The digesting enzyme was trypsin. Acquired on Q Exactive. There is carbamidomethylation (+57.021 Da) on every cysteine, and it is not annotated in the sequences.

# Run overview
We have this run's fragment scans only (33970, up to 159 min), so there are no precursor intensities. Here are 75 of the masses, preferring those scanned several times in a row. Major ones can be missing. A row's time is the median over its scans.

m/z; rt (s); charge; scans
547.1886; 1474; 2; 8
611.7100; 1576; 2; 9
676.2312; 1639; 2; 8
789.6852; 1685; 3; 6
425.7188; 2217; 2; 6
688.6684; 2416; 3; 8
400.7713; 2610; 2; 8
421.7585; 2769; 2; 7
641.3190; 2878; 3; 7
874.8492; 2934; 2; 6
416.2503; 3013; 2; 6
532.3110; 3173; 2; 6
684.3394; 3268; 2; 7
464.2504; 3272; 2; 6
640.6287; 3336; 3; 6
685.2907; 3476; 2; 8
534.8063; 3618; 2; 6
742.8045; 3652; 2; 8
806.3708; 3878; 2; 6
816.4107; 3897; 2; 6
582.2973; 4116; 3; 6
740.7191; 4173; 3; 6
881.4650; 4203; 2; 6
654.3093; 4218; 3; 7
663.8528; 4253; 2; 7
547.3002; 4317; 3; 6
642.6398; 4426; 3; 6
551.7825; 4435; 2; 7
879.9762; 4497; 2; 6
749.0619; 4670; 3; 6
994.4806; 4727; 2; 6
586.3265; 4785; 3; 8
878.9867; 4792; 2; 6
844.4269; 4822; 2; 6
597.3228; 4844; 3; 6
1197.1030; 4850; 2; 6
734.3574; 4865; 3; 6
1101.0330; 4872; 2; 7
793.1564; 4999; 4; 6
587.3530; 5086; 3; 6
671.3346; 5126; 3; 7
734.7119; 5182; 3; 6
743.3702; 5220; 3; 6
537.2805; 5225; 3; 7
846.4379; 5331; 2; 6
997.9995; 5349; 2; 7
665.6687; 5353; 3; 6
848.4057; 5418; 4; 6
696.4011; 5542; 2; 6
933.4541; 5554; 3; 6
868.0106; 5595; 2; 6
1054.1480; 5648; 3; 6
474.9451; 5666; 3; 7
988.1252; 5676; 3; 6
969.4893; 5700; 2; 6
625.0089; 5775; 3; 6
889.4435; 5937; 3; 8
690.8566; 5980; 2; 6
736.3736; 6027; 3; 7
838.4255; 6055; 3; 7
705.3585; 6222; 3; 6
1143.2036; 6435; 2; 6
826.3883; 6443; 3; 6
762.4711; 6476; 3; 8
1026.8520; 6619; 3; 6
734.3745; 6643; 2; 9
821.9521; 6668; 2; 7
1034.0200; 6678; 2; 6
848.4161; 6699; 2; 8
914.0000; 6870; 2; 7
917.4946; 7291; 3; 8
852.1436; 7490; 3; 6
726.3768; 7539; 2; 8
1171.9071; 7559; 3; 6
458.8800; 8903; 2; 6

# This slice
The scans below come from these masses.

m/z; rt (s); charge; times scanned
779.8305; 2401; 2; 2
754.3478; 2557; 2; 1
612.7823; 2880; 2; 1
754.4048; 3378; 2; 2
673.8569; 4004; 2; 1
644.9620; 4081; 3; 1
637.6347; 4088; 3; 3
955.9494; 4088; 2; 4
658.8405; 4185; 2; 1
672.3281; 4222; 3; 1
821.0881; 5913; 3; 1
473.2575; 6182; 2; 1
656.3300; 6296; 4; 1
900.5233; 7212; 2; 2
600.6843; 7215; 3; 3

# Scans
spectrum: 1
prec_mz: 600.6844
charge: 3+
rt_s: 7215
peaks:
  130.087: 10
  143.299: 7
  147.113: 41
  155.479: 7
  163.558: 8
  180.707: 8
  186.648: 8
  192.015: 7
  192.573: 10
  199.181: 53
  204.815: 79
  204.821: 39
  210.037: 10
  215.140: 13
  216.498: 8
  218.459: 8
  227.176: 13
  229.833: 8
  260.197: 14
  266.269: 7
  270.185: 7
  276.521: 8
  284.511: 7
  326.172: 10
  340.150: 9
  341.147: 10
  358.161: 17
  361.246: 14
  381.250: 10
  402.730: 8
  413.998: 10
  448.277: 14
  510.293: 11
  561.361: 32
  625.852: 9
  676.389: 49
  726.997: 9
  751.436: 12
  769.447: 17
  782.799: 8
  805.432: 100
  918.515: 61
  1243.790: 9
Plausible peptides:
1. LLQETLALIEDLSTLK (99%)
Peak assignments:
130.087 → y1-NH3
147.113 → y1
199.181 → a2
215.140 → int TL
227.176 → b2
260.197 → y2
340.150 → int IED-H2O
358.161 → int IED
361.246 → y3
448.277 → y4
561.361 → y5
676.389 → y6
751.436 → b7-H2O
769.447 → b7
805.432 → y7
918.515 → y8

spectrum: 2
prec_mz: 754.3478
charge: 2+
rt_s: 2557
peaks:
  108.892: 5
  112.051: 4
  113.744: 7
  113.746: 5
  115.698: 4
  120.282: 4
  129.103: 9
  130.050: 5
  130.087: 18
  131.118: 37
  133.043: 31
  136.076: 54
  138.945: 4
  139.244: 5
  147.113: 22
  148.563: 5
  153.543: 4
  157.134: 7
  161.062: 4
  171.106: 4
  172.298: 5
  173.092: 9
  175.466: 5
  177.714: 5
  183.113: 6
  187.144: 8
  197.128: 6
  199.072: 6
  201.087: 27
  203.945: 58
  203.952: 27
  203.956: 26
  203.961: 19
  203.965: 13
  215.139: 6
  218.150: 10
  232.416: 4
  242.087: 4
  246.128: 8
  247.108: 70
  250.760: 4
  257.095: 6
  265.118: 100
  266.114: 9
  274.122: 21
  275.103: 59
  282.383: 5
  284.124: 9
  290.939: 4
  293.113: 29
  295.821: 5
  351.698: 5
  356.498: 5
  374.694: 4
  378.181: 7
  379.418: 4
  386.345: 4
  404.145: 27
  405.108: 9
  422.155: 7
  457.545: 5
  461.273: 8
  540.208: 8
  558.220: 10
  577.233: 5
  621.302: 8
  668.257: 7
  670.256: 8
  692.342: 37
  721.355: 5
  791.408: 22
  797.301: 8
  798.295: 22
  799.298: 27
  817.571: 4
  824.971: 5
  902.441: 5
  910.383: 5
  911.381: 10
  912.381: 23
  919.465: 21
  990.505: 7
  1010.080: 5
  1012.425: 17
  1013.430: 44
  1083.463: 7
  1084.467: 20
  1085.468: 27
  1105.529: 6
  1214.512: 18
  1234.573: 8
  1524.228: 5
Plausible peptides:
1. ICEDAQVACSNLK (90%)
Peak assignments:
129.103 → y1-H2O
130.087 → y1-NH3
133.043 → Imm-C(cam)
147.113 → y1
246.128 → a2
274.122 → b2
461.273 → y4
621.302 → y5
692.342 → y6
791.408 → y7
902.441 → y8-NH3
919.465 → y8
990.505 → y9
1105.529 → y10
1234.573 → y11

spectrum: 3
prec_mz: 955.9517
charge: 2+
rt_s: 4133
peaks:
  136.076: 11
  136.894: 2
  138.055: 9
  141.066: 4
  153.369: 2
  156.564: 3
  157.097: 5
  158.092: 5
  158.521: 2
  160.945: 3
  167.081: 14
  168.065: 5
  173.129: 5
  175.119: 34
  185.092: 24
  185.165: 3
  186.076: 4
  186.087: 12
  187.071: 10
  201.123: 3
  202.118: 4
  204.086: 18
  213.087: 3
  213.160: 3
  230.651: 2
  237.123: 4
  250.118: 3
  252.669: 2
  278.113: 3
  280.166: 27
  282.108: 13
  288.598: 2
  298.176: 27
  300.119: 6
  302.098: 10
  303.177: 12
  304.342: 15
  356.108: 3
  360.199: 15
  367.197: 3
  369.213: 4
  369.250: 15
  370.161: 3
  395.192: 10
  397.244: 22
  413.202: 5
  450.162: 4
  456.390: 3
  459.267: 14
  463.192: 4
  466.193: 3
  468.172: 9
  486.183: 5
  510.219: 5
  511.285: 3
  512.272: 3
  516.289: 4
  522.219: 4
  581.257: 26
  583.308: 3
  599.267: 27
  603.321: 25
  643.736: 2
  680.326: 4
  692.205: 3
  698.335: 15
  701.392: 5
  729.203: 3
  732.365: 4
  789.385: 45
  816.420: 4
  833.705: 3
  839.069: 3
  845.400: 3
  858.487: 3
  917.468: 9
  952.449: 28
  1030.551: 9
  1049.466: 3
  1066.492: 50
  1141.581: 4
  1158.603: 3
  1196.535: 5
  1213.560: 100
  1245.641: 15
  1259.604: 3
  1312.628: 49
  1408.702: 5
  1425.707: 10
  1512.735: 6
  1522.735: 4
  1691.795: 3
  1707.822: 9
Plausible peptides:
1. ADDPSLVFNYGESNVQR (99%)
Peak assignments:
136.076 → Imm-Y
157.097 → int PS-CO
158.092 → y1-NH3
167.081 → int PS-H2O
173.129 → int SL-CO
175.119 → y1
185.092 → int PS
185.165 → int LV-CO
187.071 → b2
201.123 → int SL
213.087 → int DP
213.160 → int LV
250.118 → int NY-CO
278.113 → int NY
280.166 → int PSL-H2O
282.108 → int DPS-H2O
298.176 → int PSL
300.119 → int DPS
302.098 → b3
303.177 → y2
397.244 → int PSLV
413.202 → int DPSL
468.172 → b5-H2O
486.183 → b5
516.289 → y4
581.257 → b6-H2O
599.267 → b6
603.321 → y5
680.326 → b7-H2O
698.335 → b7
732.365 → y6
789.385 → y7
845.400 → b8
952.449 → y8
1049.466 → y9-NH3
1066.492 → y9
1196.535 → y10-NH3
1213.560 → y10
1312.628 → y11
1425.707 → y12
1512.735 → y13

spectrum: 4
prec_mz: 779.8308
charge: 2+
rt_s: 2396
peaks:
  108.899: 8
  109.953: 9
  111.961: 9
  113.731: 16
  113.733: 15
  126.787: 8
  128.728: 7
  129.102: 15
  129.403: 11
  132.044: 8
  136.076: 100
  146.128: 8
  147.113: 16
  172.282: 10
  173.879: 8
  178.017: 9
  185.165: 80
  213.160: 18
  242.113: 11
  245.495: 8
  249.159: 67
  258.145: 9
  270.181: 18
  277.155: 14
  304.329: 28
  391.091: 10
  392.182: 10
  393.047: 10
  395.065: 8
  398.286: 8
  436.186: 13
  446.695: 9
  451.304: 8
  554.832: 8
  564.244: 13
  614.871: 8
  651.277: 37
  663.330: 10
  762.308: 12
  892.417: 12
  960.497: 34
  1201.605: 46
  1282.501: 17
Plausible peptides:
1. IYDCDIQSGACEK (99%)
Peak assignments:
129.102 → y1-H2O
136.076 → Imm-Y
147.113 → y1
249.159 → a2
258.145 → y2-H2O
277.155 → b2
391.091 → int DCD
392.182 → b3
436.186 → y3
564.244 → y5
651.277 → y6
762.308 → b6-H2O
892.417 → y8
1282.501 → y11

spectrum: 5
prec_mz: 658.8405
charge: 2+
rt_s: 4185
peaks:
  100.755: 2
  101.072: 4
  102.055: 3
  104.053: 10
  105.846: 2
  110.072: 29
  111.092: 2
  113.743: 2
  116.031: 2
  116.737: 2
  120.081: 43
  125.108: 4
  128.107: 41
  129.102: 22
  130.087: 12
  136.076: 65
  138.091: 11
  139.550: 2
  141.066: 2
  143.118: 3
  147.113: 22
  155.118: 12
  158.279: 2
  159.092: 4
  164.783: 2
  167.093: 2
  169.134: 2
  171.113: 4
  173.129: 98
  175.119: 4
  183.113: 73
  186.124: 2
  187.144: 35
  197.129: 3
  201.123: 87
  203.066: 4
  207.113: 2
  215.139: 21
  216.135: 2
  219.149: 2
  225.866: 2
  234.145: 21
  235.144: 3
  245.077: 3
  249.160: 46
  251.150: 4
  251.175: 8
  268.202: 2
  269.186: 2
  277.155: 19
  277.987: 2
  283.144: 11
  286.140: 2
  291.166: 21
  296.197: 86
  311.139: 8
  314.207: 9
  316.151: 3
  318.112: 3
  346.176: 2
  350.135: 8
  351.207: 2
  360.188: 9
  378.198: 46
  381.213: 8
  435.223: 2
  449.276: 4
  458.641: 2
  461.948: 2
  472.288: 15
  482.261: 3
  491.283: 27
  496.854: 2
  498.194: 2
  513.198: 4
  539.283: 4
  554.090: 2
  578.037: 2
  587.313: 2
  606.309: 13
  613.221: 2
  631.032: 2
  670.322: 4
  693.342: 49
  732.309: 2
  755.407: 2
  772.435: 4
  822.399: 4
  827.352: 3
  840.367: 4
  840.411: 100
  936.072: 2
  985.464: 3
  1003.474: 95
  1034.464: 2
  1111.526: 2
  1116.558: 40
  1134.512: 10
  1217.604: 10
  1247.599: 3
Plausible peptides:
1. VTLYFSDISGSK (99%)
Peak assignments:
120.081 → Imm-F
129.102 → y1-H2O
130.087 → y1-NH3
136.076 → Imm-Y
147.113 → y1
173.129 → a2
183.113 → b2-H2O
187.144 → int TL-CO
197.129 → int TL-H2O
201.123 → b2
203.066 → int SD
215.139 → int TL
216.135 → y2-H2O
234.145 → y2
249.160 → int LY-CO
277.155 → int LY
283.144 → int YF-CO
291.166 → y3
296.197 → b3-H2O
311.139 → int YF
314.207 → b3
316.151 → int SDI
350.135 → int FSD
360.188 → y4-H2O
378.198 → y4
491.283 → y5
513.198 → int YFSD
606.309 → y6
693.342 → y7
822.399 → y8-H2O
840.411 → y8
985.464 → y9-H2O
1003.474 → y9
1116.558 → y10
1217.604 → y11

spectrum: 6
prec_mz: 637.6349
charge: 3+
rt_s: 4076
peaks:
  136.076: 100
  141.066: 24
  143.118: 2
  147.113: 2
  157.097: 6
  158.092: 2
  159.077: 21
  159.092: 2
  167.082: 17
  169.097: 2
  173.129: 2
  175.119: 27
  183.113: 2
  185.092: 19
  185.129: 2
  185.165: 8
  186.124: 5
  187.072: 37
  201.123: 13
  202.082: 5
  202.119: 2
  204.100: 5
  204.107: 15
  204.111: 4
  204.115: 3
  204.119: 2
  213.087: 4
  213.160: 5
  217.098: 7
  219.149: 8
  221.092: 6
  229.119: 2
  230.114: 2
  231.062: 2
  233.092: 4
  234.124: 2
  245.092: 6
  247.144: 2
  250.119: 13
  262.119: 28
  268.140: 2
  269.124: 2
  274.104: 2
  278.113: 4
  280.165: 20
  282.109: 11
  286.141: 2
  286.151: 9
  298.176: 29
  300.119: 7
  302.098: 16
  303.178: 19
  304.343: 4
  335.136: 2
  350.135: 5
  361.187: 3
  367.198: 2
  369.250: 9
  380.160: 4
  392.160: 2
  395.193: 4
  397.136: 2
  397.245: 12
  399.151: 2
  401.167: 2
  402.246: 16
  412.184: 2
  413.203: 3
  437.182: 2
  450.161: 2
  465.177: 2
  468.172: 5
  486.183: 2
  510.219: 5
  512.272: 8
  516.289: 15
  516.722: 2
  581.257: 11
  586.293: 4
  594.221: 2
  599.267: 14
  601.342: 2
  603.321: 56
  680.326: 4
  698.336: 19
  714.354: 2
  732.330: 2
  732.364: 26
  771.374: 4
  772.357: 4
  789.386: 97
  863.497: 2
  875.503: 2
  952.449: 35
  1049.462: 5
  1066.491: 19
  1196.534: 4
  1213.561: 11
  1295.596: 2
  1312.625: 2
Same neutral mass as scan 3, at another charge. Recurring here: scan 3's y4, y5, y6, y7, y8, y9, y10 and y11.
Plausible peptides:
1. ADDPSLVFNYGESNVQR (99%)
Peak assignments:
136.076 → Imm-Y
157.097 → int PS-CO
158.092 → y1-NH3
159.077 → a2
167.082 → int PS-H2O
173.129 → int SL-CO
175.119 → y1
183.113 → int SL-H2O
185.092 → int PS
185.165 → int LV-CO
187.072 → b2
201.123 → int SL
202.082 → int SN
213.087 → int DP
213.160 → int LV
219.149 → int VF-CO
221.092 → int YG
231.062 → int DD
234.124 → int FN-CO
247.144 → int VF
250.119 → int NY-CO
262.119 → int FN
274.104 → a3
278.113 → int NY
280.165 → int PSL-H2O
282.109 → int DPS-H2O
286.151 → y2-NH3
298.176 → int PSL
300.119 → int DPS
302.098 → b3
303.178 → y2
335.136 → int NYG
350.135 → int YGE
361.187 → int VFN
395.193 → y7²⁺
397.245 → int PSLV
399.151 → b4
402.246 → y3
413.203 → int DPSL
468.172 → b5-H2O
486.183 → b5
516.289 → y4
581.257 → b6-H2O
586.293 → y5-NH3
599.267 → b6
603.321 → y5
680.326 → b7-H2O
698.336 → b7
714.354 → y6-H2O
732.364 → y6
771.374 → y7-H2O
772.357 → y7-NH3
789.386 → y7
952.449 → y8
1049.462 → y9-NH3
1066.491 → y9
1196.534 → y10-NH3
1213.561 → y10
1295.596 → y11-NH3
1312.625 → y11

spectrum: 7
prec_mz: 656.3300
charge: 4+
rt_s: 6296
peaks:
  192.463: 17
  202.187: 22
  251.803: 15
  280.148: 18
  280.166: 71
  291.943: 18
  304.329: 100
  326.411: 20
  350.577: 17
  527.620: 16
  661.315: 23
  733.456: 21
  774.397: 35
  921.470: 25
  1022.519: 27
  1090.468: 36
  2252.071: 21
Plausible peptides:
1. NHFREDGYAPVTVITFLDELER via the M+1 peak (60%)
Peak assignments:
661.315 → y5
774.397 → y6
921.470 → y7
1022.519 → y8
1090.468 → b9

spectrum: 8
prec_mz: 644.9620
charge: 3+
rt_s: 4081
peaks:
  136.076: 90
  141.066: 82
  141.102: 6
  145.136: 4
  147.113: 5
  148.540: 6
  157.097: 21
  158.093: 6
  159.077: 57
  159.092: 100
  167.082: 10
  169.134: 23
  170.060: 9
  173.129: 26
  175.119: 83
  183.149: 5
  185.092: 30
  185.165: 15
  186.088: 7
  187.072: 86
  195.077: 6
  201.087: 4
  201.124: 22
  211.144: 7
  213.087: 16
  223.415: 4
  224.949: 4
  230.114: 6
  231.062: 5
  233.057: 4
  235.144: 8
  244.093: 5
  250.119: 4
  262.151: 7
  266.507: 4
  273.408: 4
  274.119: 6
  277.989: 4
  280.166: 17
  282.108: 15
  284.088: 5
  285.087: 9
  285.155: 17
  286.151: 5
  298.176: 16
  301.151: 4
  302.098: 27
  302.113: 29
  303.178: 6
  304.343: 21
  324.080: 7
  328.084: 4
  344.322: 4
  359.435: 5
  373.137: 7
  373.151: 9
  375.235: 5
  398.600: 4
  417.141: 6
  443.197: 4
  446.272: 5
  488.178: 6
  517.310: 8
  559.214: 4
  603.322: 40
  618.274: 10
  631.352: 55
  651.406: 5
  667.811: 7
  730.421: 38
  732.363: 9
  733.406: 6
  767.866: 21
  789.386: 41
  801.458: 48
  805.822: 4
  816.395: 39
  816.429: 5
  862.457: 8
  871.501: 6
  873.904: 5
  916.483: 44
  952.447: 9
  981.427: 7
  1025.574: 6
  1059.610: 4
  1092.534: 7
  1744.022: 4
Plausible peptides: unassigned

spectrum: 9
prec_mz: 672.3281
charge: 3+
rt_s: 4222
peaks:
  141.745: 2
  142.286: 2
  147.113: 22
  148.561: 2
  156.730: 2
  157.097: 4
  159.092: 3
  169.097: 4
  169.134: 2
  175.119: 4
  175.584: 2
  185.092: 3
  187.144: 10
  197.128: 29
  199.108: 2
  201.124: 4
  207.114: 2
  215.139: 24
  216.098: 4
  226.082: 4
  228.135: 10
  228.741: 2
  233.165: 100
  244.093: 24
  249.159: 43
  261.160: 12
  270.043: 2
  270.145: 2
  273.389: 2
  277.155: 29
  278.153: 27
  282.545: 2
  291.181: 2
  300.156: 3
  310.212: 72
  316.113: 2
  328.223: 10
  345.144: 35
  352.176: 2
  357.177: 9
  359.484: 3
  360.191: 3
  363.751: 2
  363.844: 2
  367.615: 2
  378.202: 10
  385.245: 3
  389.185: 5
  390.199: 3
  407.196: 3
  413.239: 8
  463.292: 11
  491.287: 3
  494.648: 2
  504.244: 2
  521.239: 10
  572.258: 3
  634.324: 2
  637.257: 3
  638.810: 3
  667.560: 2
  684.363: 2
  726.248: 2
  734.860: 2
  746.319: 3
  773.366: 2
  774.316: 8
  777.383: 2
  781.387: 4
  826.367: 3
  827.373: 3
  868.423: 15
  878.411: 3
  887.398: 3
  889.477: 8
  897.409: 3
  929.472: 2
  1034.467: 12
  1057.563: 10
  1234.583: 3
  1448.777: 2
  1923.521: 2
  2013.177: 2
Plausible peptides:
1. FISDYRDHISFINEMK (99%)
Peak assignments:
147.113 → y1
233.165 → a2
261.160 → b2
278.153 → y2
357.177 → int INE
389.185 → y3-H2O
407.196 → y3
504.244 → int FINE
521.239 → y4
572.258 → int YRDH
634.324 → y5
781.387 → y6
868.423 → y7
897.409 → b7
1034.467 → b8
1234.583 → b10

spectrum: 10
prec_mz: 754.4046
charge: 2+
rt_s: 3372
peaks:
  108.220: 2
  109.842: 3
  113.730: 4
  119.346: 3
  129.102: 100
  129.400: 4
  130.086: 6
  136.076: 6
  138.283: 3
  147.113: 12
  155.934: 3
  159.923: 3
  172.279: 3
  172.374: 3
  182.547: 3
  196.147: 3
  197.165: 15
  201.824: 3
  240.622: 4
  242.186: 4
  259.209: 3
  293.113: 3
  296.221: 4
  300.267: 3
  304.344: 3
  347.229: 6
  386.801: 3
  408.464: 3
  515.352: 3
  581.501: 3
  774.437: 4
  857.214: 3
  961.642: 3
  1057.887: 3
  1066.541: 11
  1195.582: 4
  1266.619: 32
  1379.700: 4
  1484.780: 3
Plausible peptides:
1. KIAEYEAQIDSLK (99%)
Peak assignments:
129.102 → y1-H2O
130.086 → y1-NH3
136.076 → Imm-Y
147.113 → y1
242.186 → b2
347.229 → y3
774.437 → y7
1066.541 → y9
1195.582 → y10
1266.619 → y11
1379.700 → y12

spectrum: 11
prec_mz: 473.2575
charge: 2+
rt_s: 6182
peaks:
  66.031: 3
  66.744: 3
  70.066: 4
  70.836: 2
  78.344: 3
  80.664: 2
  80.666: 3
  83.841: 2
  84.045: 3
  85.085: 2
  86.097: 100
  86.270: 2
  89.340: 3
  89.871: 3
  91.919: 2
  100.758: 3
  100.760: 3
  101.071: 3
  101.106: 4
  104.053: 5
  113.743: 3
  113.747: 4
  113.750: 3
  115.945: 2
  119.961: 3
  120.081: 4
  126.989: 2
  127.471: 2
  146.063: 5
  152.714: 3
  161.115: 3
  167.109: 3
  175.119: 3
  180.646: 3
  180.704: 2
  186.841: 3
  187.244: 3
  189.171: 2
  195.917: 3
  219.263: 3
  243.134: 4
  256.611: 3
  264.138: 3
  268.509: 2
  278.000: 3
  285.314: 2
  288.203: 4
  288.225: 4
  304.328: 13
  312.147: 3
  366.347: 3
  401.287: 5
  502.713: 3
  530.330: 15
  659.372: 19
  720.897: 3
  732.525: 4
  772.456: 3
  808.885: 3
Plausible peptides:
1. [Acetyl]-MLEELLR (25%)
2. [Acetyl]-MLEELIR (25%)
3. [Acetyl]-MIEEILR (25%)
4. [Acetyl]-MIEELLR (25%)
Peak assignments (first sequence):
84.045 → Imm-E-H2O
86.097 → Imm-L/I
104.053 → Imm-M
146.063 → a1
175.119 → y1
243.134 → int LE
288.203 → y2
401.287 → y3
530.330 → y4
659.372 → y5
772.456 → y6

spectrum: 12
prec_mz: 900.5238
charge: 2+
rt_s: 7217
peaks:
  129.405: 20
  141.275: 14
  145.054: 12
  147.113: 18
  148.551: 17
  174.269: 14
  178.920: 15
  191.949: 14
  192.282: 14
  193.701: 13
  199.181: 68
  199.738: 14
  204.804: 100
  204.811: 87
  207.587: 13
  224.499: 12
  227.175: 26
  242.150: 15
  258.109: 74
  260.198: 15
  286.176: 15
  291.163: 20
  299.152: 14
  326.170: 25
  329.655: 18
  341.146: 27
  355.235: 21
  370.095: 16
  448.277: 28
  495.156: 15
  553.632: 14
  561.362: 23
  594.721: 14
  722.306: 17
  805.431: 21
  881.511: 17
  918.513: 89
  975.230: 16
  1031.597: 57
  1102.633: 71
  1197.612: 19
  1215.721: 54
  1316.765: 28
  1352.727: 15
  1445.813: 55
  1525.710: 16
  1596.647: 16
The same neutral mass as scan 1, in a different charge state and at about the same time. Shared peaks include that scan's b2, y1, y2, y4, y5, y7 and y8.
Plausible peptides:
1. LLQETLALIEDLSTLK (99%)
Peak assignments:
147.113 → y1
199.181 → a2
227.175 → b2
242.150 → int LQ
258.109 → int QE
260.198 → y2
286.176 → int TLA
355.235 → b3
448.277 → y4
561.362 → y5
805.431 → y7
918.513 → y8
1031.597 → y9
1102.633 → y10
1215.721 → y11
1316.765 → y12
1445.813 → y13

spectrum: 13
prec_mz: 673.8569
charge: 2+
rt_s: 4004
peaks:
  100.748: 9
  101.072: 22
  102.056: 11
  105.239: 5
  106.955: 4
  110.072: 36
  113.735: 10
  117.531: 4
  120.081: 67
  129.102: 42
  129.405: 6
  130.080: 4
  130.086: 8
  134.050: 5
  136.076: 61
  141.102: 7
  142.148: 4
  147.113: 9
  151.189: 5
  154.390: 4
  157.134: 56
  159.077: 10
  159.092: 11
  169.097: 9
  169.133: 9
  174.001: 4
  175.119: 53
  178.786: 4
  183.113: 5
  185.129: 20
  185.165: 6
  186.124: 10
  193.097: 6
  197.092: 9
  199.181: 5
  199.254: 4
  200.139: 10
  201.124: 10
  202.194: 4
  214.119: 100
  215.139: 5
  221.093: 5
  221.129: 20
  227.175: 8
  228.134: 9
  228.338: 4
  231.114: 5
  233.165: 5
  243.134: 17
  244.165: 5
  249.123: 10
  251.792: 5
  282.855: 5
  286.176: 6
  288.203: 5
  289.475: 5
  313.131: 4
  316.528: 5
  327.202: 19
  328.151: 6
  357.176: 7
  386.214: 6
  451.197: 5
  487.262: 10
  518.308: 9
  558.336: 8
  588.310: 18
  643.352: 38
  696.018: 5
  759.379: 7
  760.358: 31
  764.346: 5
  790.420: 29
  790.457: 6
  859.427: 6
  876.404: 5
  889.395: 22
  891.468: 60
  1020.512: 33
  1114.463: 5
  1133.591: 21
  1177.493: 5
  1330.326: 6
Plausible peptides:
1. VNLETFGVTGGPR (99%)
Peak assignments:
102.056 → Imm-E
120.081 → Imm-F
175.119 → y1
186.124 → a2
197.092 → b2-NH3
214.119 → b2
327.202 → b3
357.176 → int NLE
386.214 → y4
487.262 → y5
643.352 → y7
790.420 → y8
891.468 → y9
1020.512 → y10
1133.591 → y11

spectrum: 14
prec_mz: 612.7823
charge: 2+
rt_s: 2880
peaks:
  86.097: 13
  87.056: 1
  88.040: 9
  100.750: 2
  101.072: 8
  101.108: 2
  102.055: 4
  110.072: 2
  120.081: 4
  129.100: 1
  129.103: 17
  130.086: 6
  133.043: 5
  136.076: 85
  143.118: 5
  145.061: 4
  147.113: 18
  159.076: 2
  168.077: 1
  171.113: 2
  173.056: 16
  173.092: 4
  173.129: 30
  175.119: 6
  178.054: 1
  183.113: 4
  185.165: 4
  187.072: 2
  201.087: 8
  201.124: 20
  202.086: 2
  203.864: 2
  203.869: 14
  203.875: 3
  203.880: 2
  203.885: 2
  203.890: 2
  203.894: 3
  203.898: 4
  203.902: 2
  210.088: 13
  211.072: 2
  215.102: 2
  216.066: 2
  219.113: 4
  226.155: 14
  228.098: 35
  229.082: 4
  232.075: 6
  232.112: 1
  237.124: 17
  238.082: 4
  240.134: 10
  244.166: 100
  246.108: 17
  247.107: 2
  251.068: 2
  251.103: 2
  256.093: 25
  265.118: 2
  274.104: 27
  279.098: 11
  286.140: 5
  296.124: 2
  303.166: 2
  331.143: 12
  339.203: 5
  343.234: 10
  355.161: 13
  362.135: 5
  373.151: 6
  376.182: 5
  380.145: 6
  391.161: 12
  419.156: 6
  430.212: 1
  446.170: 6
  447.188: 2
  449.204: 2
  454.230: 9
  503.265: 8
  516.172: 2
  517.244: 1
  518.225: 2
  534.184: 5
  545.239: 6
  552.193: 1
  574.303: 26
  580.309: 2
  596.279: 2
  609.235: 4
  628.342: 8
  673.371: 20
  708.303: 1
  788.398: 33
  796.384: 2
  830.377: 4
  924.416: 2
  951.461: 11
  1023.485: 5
Plausible peptides:
1. DGTYDVACVPK (99%)
Peak assignments:
88.040 → a1
101.108 → Imm-K
129.103 → y1-H2O
130.086 → y1-NH3
133.043 → Imm-C(cam)
136.076 → Imm-Y
143.118 → int VA-CO
145.061 → a2
147.113 → y1
159.076 → int GT
171.113 → int VA
173.056 → b2
215.102 → int DV
226.155 → y2-H2O
232.075 → int AC
237.124 → int TY-CO
244.166 → y2
246.108 → a3
247.107 → int TY-H2O
251.103 → int YD-CO
256.093 → b3-H2O
265.118 → int TY
274.104 → b3
279.098 → int YD
286.140 → int DVA
331.143 → int VAC
343.234 → y3
362.135 → int TYD-H2O
380.145 → int TYD
419.156 → b4-H2O
430.212 → int VACV
446.170 → int DVAC
449.204 → int YDVA
503.265 → y4
534.184 → b5-H2O
552.193 → b5
574.303 → y5
673.371 → y6
788.398 → y7
951.461 → y8

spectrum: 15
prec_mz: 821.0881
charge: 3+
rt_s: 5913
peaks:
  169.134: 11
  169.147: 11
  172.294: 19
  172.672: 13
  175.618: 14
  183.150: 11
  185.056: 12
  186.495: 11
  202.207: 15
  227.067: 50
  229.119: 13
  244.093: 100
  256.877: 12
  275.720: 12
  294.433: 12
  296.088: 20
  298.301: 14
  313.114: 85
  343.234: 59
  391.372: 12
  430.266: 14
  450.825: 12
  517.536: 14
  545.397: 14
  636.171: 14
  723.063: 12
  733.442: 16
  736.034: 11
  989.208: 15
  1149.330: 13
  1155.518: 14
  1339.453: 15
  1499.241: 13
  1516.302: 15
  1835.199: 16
Plausible peptides:
1. DQSVLDIATSEEMRELLTSPVK (60%)
Peak assignments:
227.067 → b2-NH3
229.119 → int LD
244.093 → b2
313.114 → b3-H2O
343.234 → y3
430.266 → y4

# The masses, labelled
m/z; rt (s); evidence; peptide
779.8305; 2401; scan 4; IYDCDIQSGACEK
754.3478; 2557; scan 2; ICEDAQVACSNLK
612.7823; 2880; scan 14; DGTYDVACVPK
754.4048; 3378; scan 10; KIAEYEAQIDSLK
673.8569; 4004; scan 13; VNLETFGVTGGPR
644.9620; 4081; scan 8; unassigned
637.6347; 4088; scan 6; ADDPSLVFNYGESNVQR
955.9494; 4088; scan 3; ADDPSLVFNYGESNVQR
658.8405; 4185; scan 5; VTLYFSDISGSK
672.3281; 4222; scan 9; FISDYRDHISFINEMK
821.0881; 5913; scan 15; DQSVLDIATSEEMRELLTSPVK (uncertain)
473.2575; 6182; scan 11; [Acetyl]-MLEELLR (I or L uncertain)
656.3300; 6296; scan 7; NHFREDGYAPVTVITFLDELER via the M+1 peak (uncertain)
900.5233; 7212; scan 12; LLQETLALIEDLSTLK
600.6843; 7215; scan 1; LLQETLALIEDLSTLK